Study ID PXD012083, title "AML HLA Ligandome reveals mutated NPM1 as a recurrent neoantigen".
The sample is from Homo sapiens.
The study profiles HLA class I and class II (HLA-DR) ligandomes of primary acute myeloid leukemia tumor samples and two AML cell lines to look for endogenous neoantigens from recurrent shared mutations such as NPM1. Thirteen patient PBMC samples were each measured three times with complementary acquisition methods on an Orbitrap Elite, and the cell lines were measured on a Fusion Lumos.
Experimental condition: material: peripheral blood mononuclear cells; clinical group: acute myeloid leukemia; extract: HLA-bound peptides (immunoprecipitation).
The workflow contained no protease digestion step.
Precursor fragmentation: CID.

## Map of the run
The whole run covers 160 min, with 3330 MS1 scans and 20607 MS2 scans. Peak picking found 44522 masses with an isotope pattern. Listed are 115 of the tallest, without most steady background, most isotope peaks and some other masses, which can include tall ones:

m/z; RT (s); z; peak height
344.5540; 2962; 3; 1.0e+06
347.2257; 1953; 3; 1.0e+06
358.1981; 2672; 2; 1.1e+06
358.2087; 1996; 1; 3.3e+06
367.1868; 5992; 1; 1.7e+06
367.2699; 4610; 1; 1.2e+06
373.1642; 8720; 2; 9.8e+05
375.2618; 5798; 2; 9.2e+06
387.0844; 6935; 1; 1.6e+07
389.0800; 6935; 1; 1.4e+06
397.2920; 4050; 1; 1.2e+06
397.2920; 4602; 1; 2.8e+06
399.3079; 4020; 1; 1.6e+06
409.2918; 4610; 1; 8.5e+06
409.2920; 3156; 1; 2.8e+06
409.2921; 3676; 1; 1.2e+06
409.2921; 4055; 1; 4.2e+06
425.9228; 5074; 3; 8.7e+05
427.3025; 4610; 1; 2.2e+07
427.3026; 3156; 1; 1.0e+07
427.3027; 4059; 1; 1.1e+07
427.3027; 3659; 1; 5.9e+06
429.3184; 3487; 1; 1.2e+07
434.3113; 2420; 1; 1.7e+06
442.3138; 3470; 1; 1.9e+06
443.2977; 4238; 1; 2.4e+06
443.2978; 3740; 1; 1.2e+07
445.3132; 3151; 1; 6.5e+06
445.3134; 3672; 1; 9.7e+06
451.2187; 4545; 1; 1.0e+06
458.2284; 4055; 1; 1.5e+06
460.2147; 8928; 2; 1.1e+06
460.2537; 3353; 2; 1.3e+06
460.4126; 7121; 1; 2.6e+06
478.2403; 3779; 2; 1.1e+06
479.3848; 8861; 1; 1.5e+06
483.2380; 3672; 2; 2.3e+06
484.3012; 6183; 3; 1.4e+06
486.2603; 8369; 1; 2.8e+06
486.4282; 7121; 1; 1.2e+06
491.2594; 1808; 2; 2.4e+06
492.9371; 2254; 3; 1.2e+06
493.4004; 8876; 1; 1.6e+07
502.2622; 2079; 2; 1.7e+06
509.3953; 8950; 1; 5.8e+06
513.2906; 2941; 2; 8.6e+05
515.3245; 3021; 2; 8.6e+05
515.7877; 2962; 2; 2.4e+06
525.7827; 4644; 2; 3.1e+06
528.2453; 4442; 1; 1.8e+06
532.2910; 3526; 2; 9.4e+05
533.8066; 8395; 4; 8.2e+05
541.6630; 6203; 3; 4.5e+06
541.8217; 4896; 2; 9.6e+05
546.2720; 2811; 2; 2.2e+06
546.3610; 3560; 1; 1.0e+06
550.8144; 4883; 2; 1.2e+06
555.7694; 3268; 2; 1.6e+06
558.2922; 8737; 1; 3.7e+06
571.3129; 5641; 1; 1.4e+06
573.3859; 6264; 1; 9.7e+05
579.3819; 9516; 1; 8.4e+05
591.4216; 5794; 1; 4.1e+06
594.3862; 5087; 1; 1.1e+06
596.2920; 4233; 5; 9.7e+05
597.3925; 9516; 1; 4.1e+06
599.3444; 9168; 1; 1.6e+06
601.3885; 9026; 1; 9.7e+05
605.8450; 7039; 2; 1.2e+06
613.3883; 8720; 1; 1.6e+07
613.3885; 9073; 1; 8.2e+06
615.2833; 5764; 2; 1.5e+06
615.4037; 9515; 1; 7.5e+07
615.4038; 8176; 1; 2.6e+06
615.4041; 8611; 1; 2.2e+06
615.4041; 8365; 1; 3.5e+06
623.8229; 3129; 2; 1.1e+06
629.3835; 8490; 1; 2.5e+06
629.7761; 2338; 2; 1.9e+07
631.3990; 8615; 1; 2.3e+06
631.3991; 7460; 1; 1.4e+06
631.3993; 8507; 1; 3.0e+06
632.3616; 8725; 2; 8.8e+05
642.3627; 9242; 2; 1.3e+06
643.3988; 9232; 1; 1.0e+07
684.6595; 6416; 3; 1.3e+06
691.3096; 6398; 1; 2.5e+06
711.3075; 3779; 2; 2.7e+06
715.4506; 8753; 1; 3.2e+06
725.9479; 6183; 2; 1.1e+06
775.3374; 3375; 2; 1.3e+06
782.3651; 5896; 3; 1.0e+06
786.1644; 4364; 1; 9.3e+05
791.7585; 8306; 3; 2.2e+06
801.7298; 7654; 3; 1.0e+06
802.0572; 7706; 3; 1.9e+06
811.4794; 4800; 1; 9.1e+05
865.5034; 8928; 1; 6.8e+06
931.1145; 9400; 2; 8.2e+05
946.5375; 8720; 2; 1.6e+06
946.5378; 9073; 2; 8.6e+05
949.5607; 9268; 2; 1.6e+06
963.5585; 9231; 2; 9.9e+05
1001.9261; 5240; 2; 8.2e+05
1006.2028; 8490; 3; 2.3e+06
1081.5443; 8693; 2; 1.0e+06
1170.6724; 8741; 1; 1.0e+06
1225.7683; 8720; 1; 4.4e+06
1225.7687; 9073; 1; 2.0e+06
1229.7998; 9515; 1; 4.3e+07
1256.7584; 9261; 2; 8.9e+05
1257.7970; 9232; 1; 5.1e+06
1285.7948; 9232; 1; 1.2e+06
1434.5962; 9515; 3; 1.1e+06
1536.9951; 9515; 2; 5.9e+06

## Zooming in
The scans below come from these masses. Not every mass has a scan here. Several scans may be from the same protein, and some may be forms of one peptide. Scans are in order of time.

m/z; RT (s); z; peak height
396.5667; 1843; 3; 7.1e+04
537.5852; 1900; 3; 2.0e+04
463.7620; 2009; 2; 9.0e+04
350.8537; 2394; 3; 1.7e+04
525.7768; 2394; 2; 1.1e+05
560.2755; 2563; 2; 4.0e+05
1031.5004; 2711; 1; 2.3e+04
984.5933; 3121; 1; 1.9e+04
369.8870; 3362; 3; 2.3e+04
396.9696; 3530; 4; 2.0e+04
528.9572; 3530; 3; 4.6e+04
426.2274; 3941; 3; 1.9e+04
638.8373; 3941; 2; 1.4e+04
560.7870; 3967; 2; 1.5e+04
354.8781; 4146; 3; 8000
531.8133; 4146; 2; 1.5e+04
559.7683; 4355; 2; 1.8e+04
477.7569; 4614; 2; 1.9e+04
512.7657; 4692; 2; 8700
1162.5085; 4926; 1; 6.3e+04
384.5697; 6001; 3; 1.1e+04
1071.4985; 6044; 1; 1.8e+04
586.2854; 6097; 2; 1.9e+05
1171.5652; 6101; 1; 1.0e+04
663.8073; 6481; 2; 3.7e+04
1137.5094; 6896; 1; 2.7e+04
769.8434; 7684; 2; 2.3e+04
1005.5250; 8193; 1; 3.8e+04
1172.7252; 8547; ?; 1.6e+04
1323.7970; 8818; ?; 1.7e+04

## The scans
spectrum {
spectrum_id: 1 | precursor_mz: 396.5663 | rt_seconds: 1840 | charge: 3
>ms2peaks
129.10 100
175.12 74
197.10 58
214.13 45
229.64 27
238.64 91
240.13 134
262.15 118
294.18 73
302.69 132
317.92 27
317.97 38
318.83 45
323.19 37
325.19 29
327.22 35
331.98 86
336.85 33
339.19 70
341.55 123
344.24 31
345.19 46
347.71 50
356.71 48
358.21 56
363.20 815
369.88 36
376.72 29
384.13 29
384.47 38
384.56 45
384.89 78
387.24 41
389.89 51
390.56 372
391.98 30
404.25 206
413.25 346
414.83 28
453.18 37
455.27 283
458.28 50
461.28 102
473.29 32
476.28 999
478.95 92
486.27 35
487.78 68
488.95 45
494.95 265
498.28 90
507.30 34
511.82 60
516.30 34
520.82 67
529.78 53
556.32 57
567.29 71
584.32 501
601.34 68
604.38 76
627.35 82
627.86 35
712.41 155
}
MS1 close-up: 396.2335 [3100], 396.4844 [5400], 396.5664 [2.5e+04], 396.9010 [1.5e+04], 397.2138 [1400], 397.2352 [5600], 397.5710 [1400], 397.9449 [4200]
Peak identities: y1 +R 175.12 | y2 +S 262.15 | y3 +T 363.20 | y4 +L 476.28 | y4++ 238.64 | y5 +K 604.38 | y5++ 302.69 | y8++ +LQE 487.78 | b2 +GR 214.13 | b3 +L 327.22 | b4 +Q 455.27 | b5 +E 584.32 | b6 +K 712.41 | b6++ 356.71 | b7++ +L 413.25 | b9++ +TS 507.30 | y3-H2O 345.19 | y4-H2O 458.28 | y4-H2O++ 229.64 | y5-NH3++ 294.18 | y6-H2O++ 358.21 | b2-NH3 197.10 | b5-NH3 567.29 | b6-H2O++ 347.71 | b7-H2O++ 404.25 | b9-H2O++ 498.28 | a5 556.32 | precursor-H2O+++ 390.56
Best candidate: GRLQEKLTSR - confident, 99%
Protein: Unconventional myosin-If (MYO1F, O00160)

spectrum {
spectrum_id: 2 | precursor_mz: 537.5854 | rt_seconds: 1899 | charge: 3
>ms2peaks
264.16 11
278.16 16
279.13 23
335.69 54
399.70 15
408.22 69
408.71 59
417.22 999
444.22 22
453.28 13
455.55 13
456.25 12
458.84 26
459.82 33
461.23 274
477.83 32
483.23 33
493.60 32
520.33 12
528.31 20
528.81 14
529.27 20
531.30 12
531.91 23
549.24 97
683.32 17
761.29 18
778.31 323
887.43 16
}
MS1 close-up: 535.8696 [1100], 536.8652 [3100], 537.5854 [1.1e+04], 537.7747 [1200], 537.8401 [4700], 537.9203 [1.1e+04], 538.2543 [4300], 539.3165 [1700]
Peak identities: y2 +PY 279.13 | y6++ 417.22 | y10+++ 461.23 | b4 549.24 | b6 +ND 778.31 | y6-NH3++ 408.71 | b6-NH3 761.29 | precursor-NH3+++ 531.91
Best candidate: NDYRNDQRNRPY - fairly confident, 90%
Protein: TATA-binding protein-associated factor 2N (TAF15, Q92804)

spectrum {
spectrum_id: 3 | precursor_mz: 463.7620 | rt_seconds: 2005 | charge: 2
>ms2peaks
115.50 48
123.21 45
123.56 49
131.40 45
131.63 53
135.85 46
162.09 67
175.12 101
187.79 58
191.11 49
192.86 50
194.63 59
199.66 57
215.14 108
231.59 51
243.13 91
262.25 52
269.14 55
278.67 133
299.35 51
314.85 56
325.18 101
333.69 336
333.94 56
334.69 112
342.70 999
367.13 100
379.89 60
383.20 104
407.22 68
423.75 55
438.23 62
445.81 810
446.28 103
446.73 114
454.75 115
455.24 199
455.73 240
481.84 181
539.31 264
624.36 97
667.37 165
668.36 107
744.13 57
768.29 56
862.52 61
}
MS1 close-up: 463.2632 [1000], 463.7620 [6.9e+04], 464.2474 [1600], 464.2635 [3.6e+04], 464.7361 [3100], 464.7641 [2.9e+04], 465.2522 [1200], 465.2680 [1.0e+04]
Peak identities: none
Best candidate: unassigned

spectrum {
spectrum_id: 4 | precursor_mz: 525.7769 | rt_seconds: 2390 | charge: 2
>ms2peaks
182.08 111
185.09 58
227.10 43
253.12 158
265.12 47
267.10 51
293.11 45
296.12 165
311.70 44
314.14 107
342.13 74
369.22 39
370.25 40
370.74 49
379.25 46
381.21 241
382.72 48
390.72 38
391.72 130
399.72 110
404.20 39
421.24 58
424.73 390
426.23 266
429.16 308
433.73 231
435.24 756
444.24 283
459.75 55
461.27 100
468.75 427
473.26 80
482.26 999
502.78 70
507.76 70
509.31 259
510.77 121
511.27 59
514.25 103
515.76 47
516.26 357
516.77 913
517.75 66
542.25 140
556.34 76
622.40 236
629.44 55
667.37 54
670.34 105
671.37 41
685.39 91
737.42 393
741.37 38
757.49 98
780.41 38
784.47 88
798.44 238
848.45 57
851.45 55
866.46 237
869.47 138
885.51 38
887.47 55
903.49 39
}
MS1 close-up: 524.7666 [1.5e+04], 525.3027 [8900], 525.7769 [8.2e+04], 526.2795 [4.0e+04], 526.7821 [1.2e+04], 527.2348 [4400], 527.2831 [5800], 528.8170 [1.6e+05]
Peak identities: y1 +Y 182.08 | y2 +A 253.12 | y3 +K 381.21 | y4 +K 509.31 | y5 +I 622.40 | y5++ 311.70 | y6 +D 737.42 | y6++ 369.22 | y7 +E 866.46 | y7++ 433.73 | y8++ +P 482.26 | b2 +SP 185.09 | b3 +E 314.14 | b4 +D 429.16 | b5 +I 542.25 | b6 +K 670.34 | b7 +K 798.44 | b7++ 399.72 | b8 +A 869.47 | b8++ 435.24 | y7-H2O 848.45 | y7-H2O++ 424.73 | y8-H2O++ 473.26 | b3-H2O 296.12 | b7-H2O++ 390.72 | b8-H2O++ 426.23 | a5 514.25 | precursor-H2O++ 516.77 | internal-PE 227.10 | internal-PED 342.13
Best candidate: SPEDIKKAY - confident, 99%
Protein: DnaJ homolog subfamily B member 6 (DNAJB6, O75190) (or a close relative)

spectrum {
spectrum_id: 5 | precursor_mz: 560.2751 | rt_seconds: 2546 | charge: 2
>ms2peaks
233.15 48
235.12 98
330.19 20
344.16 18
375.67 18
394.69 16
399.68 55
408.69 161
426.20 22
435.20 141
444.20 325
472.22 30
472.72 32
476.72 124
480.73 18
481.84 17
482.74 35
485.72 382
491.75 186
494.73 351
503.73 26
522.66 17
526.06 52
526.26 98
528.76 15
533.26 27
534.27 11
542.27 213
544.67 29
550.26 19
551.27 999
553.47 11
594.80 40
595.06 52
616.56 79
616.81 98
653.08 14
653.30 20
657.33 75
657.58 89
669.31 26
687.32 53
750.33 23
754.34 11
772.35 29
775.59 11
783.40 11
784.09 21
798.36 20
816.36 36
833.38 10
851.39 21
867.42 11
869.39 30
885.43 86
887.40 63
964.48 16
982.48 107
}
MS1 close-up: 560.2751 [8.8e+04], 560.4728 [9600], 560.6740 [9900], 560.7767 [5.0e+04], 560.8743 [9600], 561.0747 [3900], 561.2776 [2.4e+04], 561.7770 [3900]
Peak identities: y2 +TL 233.15 | y7 772.35 | y8 +I 885.43 | y9 +P 982.48 | y9++ 491.75 | b2 +HP 235.12 | b5 +ISD 550.26 | b6 +H 687.32 | b6++ 344.16 | b7 +E 816.36 | b7++ 408.69 | b8 +A 887.40 | b8++ 444.20 | b9++ +T 494.73 | y7-H2O 754.34 | y8-H2O 867.42 | y9-H2O++ 482.74 | b3-H2O 330.19 | b6-H2O 669.31 | b7-H2O 798.36 | b7-H2O++ 399.68 | b8-H2O 869.39 | b8-H2O++ 435.20 | b9-H2O++ 485.72 | precursor-H2O++ 551.27
Best candidate: HPISDHEATL - fairly confident, 85%; alternatively HPLSDHEATL - doubtful, 15%
Protein: HLA class I histocompatibility antigen, A alpha chain (HLA-A, P04439) (or a close relative)

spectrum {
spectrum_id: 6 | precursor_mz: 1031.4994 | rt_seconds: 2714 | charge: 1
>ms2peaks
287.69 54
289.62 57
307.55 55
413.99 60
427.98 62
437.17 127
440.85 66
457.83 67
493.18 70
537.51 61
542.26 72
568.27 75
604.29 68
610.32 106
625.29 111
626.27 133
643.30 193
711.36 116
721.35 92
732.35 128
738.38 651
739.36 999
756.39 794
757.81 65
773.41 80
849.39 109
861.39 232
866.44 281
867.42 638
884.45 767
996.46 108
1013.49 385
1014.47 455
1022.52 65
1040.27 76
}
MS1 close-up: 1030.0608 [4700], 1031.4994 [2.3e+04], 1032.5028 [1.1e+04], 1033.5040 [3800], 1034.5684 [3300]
Peak identities: y5 604.29 | y6 +Q 732.35 | y7 +E 861.39 | b5 542.26 | b6 +T 643.30 | b7 +L 756.39 | b8 +Q 884.45 | b6-H2O 625.29 | b6-NH3 626.27 | b7-H2O 738.38 | b7-NH3 739.36 | b8-H2O 866.44 | b8-NH3 867.42 | precursor-H2O 1013.49 | precursor-NH3 1014.47
Best candidate: AVEQNTLQE - confident, 99%
Protein: SH3 domain-binding glutamic acid-rich-like protein 3 (SH3BGRL3, Q9H299)

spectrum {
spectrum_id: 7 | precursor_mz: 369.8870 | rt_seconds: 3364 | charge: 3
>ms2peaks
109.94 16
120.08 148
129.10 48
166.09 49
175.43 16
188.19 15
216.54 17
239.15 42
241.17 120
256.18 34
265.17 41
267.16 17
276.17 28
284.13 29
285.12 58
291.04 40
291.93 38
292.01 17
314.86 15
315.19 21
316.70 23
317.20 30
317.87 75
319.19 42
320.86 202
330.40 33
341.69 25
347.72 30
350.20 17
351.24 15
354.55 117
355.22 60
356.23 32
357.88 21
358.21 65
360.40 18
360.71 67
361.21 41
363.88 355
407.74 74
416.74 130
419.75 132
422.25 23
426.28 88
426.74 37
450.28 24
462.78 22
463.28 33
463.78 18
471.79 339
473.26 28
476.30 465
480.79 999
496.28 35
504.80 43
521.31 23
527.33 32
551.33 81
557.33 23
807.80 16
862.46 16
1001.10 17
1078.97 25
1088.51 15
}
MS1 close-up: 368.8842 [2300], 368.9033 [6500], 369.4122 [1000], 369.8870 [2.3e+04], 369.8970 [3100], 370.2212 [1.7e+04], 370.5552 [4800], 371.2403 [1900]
Peak identities: y1 +F 166.09 | y3 +RK 450.28 | y4 +T 551.33 | y4++ 276.17 | y5++ +M 341.69 | y7++ +IG 426.74 | y8++ +R 504.80 | b2 +VR 256.18 | b4 +IG 426.28 | b5 +M 557.33 | b7++ +TR 407.74 | b8++ +K 471.79 | y4-H2O++ 267.16 | y8-NH3++ 496.28 | b2-NH3 239.15 | b2-NH3++ 120.08 | b8-H2O++ 462.78 | b8-NH3++ 463.28 | precursor-H2O+++ 363.88
Best candidate: VRIGMTRKF - confident, 99%
Protein: Nucleolin (NCL, P19338)

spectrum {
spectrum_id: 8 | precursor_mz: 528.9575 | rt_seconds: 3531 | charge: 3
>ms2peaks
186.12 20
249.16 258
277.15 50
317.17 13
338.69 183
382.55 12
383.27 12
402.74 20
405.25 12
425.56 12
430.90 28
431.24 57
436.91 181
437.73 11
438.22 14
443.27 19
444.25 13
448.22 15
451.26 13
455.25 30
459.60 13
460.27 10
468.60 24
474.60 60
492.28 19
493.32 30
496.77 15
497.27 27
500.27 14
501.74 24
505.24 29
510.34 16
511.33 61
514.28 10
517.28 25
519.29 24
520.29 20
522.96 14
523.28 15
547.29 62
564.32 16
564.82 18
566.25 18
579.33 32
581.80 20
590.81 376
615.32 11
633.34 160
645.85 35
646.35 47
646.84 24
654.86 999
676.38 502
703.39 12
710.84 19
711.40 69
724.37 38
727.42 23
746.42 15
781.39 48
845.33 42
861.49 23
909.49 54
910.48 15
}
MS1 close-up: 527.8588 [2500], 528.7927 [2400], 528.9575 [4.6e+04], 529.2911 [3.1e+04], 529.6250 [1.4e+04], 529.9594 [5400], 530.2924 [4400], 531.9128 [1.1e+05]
Peak identities: y3 +RLY 451.26 | y4 +Q 579.33 | y5 +P 676.38 | y5++ 338.69 | y6++ +K 402.74 | y7 +G 861.49 | y8++ +M 496.77 | y9++ +T 547.29 | y10++ +S 590.81 | y11++ +K 654.86 | y11+++ 436.91 | y12++ +I 711.40 | y12+++ 474.60 | b2 +YI 277.15 | b3 +K 405.25 | b4 +S 492.28 | b6 +TM 724.37 | b7 +G 781.39 | b8 +K 909.49 | b8++ 455.25 | b11++ +PQR 645.85 | y10-H2O++ 581.80 | a2 249.16 | precursor-H2O+++ 522.96 | precursor-NH3+++ 523.28 | internal-MGK 317.17 | internal-KSTM 448.22 | b11++ iso1 646.35
Best candidate: YIKSTMGKPQRLY - confident, 99%
Protein: Large ribosomal subunit protein uL1 (RPL10A, P62906)

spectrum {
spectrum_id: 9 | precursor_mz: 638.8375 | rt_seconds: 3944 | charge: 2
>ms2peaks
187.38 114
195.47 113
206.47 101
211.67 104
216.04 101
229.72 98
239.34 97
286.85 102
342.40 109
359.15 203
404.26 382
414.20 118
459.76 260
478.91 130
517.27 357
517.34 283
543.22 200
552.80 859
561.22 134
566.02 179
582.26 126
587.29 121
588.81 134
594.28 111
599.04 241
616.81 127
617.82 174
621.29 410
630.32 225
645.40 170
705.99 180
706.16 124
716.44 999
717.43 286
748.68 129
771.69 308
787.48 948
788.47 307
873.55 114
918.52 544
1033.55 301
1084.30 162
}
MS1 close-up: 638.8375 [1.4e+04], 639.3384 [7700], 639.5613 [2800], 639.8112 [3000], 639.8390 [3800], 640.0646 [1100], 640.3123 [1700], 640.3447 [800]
Peak identities: y3 +TKR 404.26 | y4 +I 517.34 | y5 +Q 645.40 | y6 +A 716.44 | y7 +A 787.48 | y8 +M 918.52 | y8++ 459.76 | y9 +D 1033.55 | y9++ 517.27 | y10++ +A 552.80 | b4 359.15 | b6 +MA 561.22 | b6-H2O 543.22 | precursor-NH3++ 630.32
Best candidate: TAADMAAQITKR - confident, 99%
Protein: HLA class I histocompatibility antigen, A alpha chain (HLA-A, P04439) (or a close relative)

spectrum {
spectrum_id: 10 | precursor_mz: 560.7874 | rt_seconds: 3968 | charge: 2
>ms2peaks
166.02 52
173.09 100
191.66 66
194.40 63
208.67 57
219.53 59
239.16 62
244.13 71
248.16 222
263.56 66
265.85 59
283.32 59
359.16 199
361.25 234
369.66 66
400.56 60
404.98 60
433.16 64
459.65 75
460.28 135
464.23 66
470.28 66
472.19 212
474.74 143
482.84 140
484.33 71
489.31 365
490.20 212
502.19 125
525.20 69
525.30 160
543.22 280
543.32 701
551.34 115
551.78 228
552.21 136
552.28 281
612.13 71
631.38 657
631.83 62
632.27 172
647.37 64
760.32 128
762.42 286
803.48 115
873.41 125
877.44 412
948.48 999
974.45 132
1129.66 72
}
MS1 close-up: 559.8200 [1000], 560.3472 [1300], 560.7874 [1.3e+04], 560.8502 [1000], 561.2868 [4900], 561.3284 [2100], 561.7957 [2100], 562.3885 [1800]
Against scan 9, this peptide measures about 156.10 Da lighter. Recurring here: scan 9's b4. Shifted by that mass: that scan's y3 to 248.16 (y2 here), y4 to 361.25 (y3 here), y5 to 489.31 (y4 here), y7 to 631.38 (y6 here), y8 to 762.42 (y7 here).
Peak identities: y2 +TK 248.16 | y3 +I 361.25 | y4 +Q 489.31 | y6 +AA 631.38 | y7 +M 762.42 | y8 +D 877.44 | y9 +A 948.48 | y9++ 474.74 | b3 +TAA 244.13 | b4 +D 359.16 | b5 +M 490.20 | b7 +AA 632.27 | b8 +Q 760.32 | b9 +I 873.41 | b10 +T 974.45 | y5-NH3 543.32 | b5-H2O 472.19 | b6-H2O 543.22 | precursor-H2O++ 551.78 | precursor-H2O++ iso1 552.28
Best candidate: TAADMAAQITK - confident, 99%
Protein: HLA class I histocompatibility antigen, A alpha chain (HLA-A, P04439) (or a close relative)

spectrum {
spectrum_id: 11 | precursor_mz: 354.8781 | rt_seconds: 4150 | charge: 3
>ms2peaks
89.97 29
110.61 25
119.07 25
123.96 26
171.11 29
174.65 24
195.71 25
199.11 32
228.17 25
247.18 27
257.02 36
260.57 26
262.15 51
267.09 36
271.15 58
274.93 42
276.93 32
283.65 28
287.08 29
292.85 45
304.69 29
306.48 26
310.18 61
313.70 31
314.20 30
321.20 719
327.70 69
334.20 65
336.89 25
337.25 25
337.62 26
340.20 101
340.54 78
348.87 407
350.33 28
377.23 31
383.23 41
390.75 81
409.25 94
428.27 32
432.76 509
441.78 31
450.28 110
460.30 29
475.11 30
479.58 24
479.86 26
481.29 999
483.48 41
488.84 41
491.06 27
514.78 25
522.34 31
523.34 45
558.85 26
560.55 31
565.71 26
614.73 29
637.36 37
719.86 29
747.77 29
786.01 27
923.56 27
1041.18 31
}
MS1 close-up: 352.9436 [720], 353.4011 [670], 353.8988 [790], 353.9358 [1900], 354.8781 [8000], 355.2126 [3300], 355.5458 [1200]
Peak identities: y2 +KY 310.18 | y3 +V 409.25 | y4 +L 522.34 | y5 +D 637.36 | y6++ +K 383.23 | y7++ +V 432.76 | y8++ +P 481.29 | y8+++ 321.20 | b2 +TP 199.11 | b5++ +VKD 271.15 | b6++ +L 327.70 | b7++ +V 377.23 | b5-H2O++ 262.15 | a2 171.11 | precursor-H2O+++ 348.87 | internal-VK 228.17
Best candidate: TPVKDLVKY - confident, 99%
Protein: Mis18-binding protein 1 (MIS18BP1, Q6P0N0)

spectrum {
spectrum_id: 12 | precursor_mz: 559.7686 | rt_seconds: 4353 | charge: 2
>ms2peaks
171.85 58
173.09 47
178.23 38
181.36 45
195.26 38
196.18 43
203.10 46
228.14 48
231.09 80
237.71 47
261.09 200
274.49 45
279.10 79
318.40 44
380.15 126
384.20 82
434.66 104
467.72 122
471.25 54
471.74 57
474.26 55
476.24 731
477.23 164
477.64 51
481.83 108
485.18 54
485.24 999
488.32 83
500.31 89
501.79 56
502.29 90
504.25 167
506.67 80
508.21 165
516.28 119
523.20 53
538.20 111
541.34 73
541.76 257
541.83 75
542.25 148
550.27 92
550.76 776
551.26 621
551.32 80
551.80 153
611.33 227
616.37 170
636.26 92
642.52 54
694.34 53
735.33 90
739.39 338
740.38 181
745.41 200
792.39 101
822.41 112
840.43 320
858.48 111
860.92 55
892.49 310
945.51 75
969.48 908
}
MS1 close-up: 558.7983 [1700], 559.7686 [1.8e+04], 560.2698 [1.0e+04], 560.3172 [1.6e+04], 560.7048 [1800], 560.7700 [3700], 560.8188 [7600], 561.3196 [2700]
Peak identities: y2 +EM 279.10 | y3 +T 380.15 | y4 +Q 508.21 | y5 +Q 636.26 | y6 +V 735.33 | b3 +VFH 384.20 | b5 +VQ 611.33 | b6 +Q 739.39 | b7 +T 840.43 | b8 +E 969.48 | b8++ 485.24 | y2-H2O 261.09 | b7-H2O 822.41 | b8-H2O++ 476.24 | precursor-H2O++ 550.76 | precursor-NH3++ 551.26 | internal-TE 231.09
Best candidate: VFHVQQTEM - confident, 99%
Protein: Signal-regulatory protein delta (SIRPD, Q9H106)

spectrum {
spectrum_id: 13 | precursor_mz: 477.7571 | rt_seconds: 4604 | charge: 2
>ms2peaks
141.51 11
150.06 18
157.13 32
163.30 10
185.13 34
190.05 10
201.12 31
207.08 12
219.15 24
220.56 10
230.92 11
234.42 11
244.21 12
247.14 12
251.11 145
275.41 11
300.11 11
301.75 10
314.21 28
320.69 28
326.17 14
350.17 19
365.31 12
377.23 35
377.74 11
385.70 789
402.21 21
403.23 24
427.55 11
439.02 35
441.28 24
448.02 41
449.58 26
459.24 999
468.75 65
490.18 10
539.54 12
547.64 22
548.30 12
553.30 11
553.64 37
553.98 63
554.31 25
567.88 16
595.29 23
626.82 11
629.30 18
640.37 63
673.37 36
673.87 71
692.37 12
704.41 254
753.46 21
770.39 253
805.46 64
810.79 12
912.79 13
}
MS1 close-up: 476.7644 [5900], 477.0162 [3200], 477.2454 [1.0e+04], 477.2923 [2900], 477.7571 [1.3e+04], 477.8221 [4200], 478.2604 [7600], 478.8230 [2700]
Peak identities: y1 +M 150.06 | y2 +T 251.11 | y3 +V 350.17 | y7 770.39 | y7++ 385.70 | b2 +AL 185.13 | b7 704.41 | b8 +T 805.46 | b8++ 403.23 | a2 157.13 | precursor-H2O++ 468.75 | internal-VT 201.12
Best candidate: ALPSHVVTM - leaning, 80%; alternatively anything else - doubtful, 20%
Protein: Citrate synthase, mitochondrial (CS, O75390), if the peptide is right

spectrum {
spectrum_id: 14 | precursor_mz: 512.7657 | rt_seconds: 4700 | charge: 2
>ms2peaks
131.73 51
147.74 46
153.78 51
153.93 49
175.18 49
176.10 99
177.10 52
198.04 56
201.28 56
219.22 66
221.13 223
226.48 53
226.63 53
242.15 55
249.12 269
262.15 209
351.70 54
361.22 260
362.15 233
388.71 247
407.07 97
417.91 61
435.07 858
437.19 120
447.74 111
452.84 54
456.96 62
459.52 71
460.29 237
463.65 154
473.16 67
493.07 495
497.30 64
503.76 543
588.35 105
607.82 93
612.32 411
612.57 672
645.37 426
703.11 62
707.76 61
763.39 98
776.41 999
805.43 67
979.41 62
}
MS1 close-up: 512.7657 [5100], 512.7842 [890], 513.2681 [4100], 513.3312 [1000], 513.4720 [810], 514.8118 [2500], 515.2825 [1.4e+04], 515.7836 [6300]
Peak identities: y2 +SR 262.15 | y3 +V 361.22 | y4 +V 460.29 | y5 +Q 588.35 | y6 +G 645.37 | y7 +M 776.41 | y7++ 388.71 | b2 +FT 249.12 | b4 +MG 437.19 | b7 +QVV 763.39 | b3-H2O 362.15 | a2 221.13 | precursor-H2O++ 503.76
Best candidate: FTMGQVVSR - confident, 99%
Protein: Tumor necrosis factor ligand superfamily member 13 (TNFSF13, O75888)

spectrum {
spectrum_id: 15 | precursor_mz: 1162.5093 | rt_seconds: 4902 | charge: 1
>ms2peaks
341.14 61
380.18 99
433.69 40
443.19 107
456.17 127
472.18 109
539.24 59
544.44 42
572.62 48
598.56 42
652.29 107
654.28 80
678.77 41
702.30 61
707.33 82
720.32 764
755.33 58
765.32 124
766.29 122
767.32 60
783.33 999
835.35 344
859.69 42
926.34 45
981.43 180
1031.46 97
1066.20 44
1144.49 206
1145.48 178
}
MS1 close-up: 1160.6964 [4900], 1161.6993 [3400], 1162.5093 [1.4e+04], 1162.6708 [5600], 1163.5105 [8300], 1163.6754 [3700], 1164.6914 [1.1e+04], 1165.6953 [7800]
Peak identities: y3 +PTY 380.18 | y6 +PNE 720.32 | y7 +D 835.35 | y9 +PV 1031.46 | b4 443.19 | b6 +PN 654.28 | b7 +E 783.33 | b9 +PT 981.43 | y6-H2O 702.30 | b7-H2O 765.32 | b7-NH3 766.29 | a7 755.33 | precursor-H2O 1144.49 | precursor-NH3 1145.48 | internal-PNE 341.14 | internal-DPNE 456.17 | internal-PNEPT 539.24 | internal-PVDPNE 652.29
Best candidate: MPVDPNEPTY - confident, 99%
Protein: Inhibitor of growth protein 4 (ING4, Q9UNL4) (or a close relative)

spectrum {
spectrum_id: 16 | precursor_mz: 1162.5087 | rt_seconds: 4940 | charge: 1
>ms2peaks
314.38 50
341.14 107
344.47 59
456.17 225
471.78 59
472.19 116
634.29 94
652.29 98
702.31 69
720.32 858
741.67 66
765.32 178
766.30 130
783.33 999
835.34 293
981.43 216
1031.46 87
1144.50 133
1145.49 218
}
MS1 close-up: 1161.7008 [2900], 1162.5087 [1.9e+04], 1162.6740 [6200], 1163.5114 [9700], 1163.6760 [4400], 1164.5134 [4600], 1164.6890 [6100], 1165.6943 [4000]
The same precursor as scan 15. Shared peaks include scan 15's b7, b9, y6, y7 and y9.
Peak identities: y6 720.32 | y7 +D 835.34 | y9 +PV 1031.46 | b7 783.33 | b9 +PT 981.43 | y6-H2O 702.31 | b7-H2O 765.32 | b7-NH3 766.30 | precursor-H2O 1144.50 | precursor-NH3 1145.49 | internal-PNE 341.14 | internal-DPNE 456.17
Best candidate: MPVDPNEPTY - confident, 99%
Protein: Inhibitor of growth protein 4 (ING4, Q9UNL4) (or a close relative)

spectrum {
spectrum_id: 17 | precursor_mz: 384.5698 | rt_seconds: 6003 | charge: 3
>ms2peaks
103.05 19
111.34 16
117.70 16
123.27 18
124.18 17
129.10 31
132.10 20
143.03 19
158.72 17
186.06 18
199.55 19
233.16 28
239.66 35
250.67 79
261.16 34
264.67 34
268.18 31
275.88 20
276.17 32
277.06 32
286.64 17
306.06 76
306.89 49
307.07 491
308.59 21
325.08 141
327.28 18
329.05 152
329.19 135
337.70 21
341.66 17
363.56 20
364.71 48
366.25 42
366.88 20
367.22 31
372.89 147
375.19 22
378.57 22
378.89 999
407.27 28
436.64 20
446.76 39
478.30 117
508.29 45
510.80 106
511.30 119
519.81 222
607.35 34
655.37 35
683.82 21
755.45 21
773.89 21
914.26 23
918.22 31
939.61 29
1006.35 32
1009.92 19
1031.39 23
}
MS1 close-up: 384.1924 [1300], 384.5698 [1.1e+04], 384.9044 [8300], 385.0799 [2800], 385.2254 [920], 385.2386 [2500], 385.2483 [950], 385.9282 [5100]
Peak identities: y1 +L 132.10 | y3 +FK 407.27 | y4 +A 478.30 | y4++ 239.66 | y5 +E 607.35 | b5++ 337.70 | b7++ +AF 446.76 | b8++ +K 510.80 | b2-NH3 268.18 | b4-NH3++ 264.67 | b5-NH3++ 329.19 | b6-NH3++ 364.71 | precursor-H2O+++ 378.57 | precursor-NH3+++ 378.89 | internal-IF-CO 233.16 | internal-IF 261.16 | internal-FK 276.17
Best candidate: KRIFEAFKL - confident, 98%
Protein: Splicing factor 3B subunit 2 (SF3B2, Q13435)

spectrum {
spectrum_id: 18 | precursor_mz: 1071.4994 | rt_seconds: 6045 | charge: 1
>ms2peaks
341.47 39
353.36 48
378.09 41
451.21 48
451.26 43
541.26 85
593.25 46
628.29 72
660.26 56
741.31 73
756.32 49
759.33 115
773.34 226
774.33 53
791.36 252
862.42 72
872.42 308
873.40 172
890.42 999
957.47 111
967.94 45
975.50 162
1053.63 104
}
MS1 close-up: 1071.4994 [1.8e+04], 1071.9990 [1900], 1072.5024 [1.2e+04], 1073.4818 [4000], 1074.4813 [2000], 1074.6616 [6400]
Peak identities: b5 541.26 | b6 +S 628.29 | b7 +Y 791.36 | b8 +V 890.42 | b7-H2O 773.34 | b7-NH3 774.33 | b8-H2O 872.42 | b8-NH3 873.40
Best candidate: NPTDISYVY - confident, 98%
Protein: Vacuolar protein sorting-associated protein 33A (VPS33A, Q96AX1)

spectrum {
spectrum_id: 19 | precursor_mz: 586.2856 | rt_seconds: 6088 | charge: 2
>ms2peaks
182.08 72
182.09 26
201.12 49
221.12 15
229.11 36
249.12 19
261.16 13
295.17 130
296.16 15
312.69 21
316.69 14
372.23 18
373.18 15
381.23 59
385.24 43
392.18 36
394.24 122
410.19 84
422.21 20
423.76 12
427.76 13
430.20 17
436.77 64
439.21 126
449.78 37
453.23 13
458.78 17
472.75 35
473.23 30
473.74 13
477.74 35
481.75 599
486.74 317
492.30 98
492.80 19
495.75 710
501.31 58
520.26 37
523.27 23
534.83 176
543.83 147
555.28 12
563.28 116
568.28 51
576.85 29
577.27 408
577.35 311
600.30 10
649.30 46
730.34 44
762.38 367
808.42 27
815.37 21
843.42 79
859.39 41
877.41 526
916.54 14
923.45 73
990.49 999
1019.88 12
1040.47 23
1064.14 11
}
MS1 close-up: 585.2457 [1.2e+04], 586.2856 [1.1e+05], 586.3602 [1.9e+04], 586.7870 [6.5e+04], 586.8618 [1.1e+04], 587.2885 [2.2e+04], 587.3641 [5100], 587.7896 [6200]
Peak identities: y2 +LY 295.17 | y3 +D 410.19 | y4 +I 523.27 | y6 +RE 808.42 | y7 +D 923.45 | b2 +FT 249.12 | b4 +DR 520.26 | b5 +E 649.30 | b6 +I 762.38 | b7 +D 877.41 | b7++ 439.21 | b8 +L 990.49 | b8++ 495.75 | y3-H2O 392.18 | b6-NH3++ 373.18 | b7-H2O 859.39 | b7-H2O++ 430.20 | b8-H2O++ 486.74 | precursor-H2O++ 577.27
Best candidate: FTDREIDLY - confident, 99%
Protein: Unconventional myosin-If (MYO1F, O00160)

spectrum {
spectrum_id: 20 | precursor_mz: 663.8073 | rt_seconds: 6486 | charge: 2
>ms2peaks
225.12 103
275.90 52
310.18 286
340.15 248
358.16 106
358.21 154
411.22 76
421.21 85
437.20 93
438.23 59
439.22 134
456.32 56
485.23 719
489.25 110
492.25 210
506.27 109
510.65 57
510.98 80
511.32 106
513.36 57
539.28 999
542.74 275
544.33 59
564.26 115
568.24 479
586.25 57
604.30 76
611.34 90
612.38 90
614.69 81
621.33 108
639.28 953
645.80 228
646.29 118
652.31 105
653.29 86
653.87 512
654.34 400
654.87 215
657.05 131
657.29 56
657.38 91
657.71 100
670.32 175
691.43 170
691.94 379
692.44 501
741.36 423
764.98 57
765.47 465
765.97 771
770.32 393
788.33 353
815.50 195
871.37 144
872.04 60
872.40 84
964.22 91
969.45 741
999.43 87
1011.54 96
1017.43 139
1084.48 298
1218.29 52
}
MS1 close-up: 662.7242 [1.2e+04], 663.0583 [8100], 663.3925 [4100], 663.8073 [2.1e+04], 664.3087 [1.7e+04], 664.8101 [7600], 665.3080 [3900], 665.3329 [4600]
Peak identities: y2 +KY 310.18 | y3 +Q 438.23 | y4 +T 539.28 | y5 +M 670.32 | y6 +A 741.36 | y7 +M 872.40 | y8 +P 969.45 | y8++ 485.23 | y9 +D 1084.48 | y9++ 542.74 | b3 +ELD 358.16 | b5 +PM 586.25 | b6 +A 657.29 | b7 +M 788.33 | b9 +TQ 1017.43 | y3-NH3 421.21 | y5-H2O 652.31 | y5-NH3 653.29 | b2-H2O 225.12 | b3-H2O 340.15 | b4-H2O 437.20 | b5-H2O 568.24 | b6-H2O 639.28 | b7-H2O 770.32 | b8-H2O 871.37 | b9-H2O 999.43 | b10-H2O++ 564.26 | internal-TQK 358.21 | internal-MTQK 489.25
Best candidate: ELDPMAMTQKY - confident, 99%
Protein: Splicing factor 3B subunit 2 (SF3B2, Q13435)

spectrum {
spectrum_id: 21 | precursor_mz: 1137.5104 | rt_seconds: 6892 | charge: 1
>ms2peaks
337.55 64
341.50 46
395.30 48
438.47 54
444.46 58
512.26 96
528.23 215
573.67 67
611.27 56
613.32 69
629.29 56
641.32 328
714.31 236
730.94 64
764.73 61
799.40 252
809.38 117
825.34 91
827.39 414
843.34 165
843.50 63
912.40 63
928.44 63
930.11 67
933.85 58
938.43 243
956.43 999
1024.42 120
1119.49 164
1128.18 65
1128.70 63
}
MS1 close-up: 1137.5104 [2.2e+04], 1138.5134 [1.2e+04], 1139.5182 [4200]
Peak identities: y8 1024.42 | b5 512.26 | b6 +E 641.32 | b7 +W 827.39 | b8 +E 956.43 | b7-H2O 809.38 | b8-H2O 938.43 | a7 799.40 | a8 928.44 | precursor-H2O 1119.49 | internal-PTEAE 528.23 | internal-PTEAEW 714.31
Best candidate: LPTEAEWEY - confident, 98%
Protein: Formylglycine-generating enzyme (SUMF1, Q8NBK3)

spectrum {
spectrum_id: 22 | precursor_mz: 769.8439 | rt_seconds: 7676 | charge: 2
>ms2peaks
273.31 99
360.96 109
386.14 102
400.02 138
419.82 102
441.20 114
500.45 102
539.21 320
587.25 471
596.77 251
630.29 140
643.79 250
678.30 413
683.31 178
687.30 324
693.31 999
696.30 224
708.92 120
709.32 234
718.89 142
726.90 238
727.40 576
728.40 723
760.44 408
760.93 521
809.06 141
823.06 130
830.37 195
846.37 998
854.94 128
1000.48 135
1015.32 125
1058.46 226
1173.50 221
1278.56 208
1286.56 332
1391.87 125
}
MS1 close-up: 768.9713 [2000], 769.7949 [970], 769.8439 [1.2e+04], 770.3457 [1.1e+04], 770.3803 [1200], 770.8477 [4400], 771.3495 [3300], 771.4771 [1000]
Peak identities: y6 693.31 | y7 +H 830.37 | y9 +GI 1000.48 | y11 +YD 1278.56 | b4 539.21 | b6 +GI 709.32 | b7 +H 846.37 | b9 +PD 1058.46 | b10 +D 1173.50 | b10++ 587.25 | b11 +L 1286.56 | b11++ 643.79 | b12++ +S 687.30 | b12-H2O++ 678.30 | internal-PDDL 441.20 | internal-PYDGIH 683.31
Best candidate: YPYDGIHPDDLSF - confident, 99%
Protein: Tyrosine-protein kinase Lyn (LYN, P07948)

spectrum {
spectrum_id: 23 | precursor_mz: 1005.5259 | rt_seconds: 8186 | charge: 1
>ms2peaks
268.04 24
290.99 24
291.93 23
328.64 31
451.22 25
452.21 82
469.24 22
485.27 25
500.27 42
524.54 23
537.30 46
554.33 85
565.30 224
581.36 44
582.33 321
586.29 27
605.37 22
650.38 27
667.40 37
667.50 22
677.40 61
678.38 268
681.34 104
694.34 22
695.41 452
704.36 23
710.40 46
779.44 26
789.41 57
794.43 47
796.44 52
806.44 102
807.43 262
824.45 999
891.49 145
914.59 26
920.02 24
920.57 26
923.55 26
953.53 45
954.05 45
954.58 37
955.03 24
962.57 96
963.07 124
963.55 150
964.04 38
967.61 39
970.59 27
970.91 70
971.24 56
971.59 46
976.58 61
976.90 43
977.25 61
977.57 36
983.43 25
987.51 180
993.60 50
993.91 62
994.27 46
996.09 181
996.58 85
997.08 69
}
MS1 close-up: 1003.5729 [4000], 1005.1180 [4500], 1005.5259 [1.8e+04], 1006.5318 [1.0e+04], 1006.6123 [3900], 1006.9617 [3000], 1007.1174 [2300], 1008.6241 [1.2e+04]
Peak identities: y4 537.30 | y6 +SG 681.34 | y7 +I 794.43 | y8 +P 891.49 | b5 469.24 | b6 +L 582.33 | b7 +L 695.41 | b8 +E 824.45 | b5-H2O 451.22 | b5-NH3 452.21 | b6-NH3 565.30 | b7-H2O 677.40 | b7-NH3 678.38 | b8-H2O 806.44 | b8-NH3 807.43 | a6 554.33 | precursor-H2O 987.51 | internal-PISGLL 581.36
Best candidate: NPISGLLEY - confident, 99%
Protein: Double-stranded RNA-specific adenosine deaminase (ADAR, P55265)

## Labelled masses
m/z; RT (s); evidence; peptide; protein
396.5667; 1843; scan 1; GRLQEKLTSR; MYO1F
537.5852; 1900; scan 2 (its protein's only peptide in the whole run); NDYRNDQRNRPY; TAF15 (rests on one peptide)
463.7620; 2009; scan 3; unknown; -
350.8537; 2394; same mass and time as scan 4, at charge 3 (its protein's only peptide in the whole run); SPEDIKKAY; DNAJB6 (or a close relative) (rests on one peptide)
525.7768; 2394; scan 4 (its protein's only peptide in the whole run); SPEDIKKAY; DNAJB6 (or a close relative) (rests on one peptide)
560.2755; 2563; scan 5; HPISDHEATL; HLA-A (or a close relative)
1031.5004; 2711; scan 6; AVEQNTLQE; SH3BGRL3
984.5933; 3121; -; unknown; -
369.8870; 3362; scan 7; VRIGMTRKF; NCL
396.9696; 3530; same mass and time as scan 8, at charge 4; YIKSTMGKPQRLY; RPL10A
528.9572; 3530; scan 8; YIKSTMGKPQRLY; RPL10A
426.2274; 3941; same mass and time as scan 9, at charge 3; TAADMAAQITKR; HLA-A (or a close relative)
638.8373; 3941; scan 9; TAADMAAQITKR; HLA-A (or a close relative)
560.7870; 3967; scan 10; TAADMAAQITK; HLA-A (or a close relative)
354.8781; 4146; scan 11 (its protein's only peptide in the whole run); TPVKDLVKY; MIS18BP1 (rests on one peptide)
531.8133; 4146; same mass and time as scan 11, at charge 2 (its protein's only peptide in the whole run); TPVKDLVKY; MIS18BP1 (rests on one peptide)
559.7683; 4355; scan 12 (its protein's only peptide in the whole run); VFHVQQTEM; SIRPD (rests on one peptide)
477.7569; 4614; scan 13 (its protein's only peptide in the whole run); ALPSHVVTM (uncertain); CS, if the peptide is right (rests on one peptide)
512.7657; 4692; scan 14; FTMGQVVSR; TNFSF13
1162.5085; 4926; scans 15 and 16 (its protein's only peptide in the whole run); MPVDPNEPTY; ING4 (or a close relative) (rests on one peptide)
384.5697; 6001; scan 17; KRIFEAFKL; SF3B2
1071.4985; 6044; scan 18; NPTDISYVY; VPS33A
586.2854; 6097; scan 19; FTDREIDLY; MYO1F
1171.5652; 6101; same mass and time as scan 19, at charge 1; FTDREIDLY; MYO1F
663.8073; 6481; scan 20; ELDPMAMTQKY; SF3B2
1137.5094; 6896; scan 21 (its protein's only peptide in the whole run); LPTEAEWEY; SUMF1 (rests on one peptide)
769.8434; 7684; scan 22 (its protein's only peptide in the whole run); YPYDGIHPDDLSF; LYN (rests on one peptide)
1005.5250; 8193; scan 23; NPISGLLEY; ADAR
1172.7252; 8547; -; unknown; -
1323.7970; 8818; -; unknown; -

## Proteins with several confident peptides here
- Scans 1 and 19: 2 peptides of Unconventional myosin-If (MYO1F, O00160). These scans cover residues 66-74 and 315-324 of its 1098 residues.
- Scans 5, 9 and 10: 3 peptides of HLA class I histocompatibility antigen, A alpha chain (HLA-A, P04439). These scans cover residues 158-169 and 216-225 of its 365 residues. Each could also come from a close relative.
- Scans 17 and 20: 2 peptides of Splicing factor 3B subunit 2 (SF3B2, Q13435). These scans cover residues 387-395 and 834-844 of its 895 residues.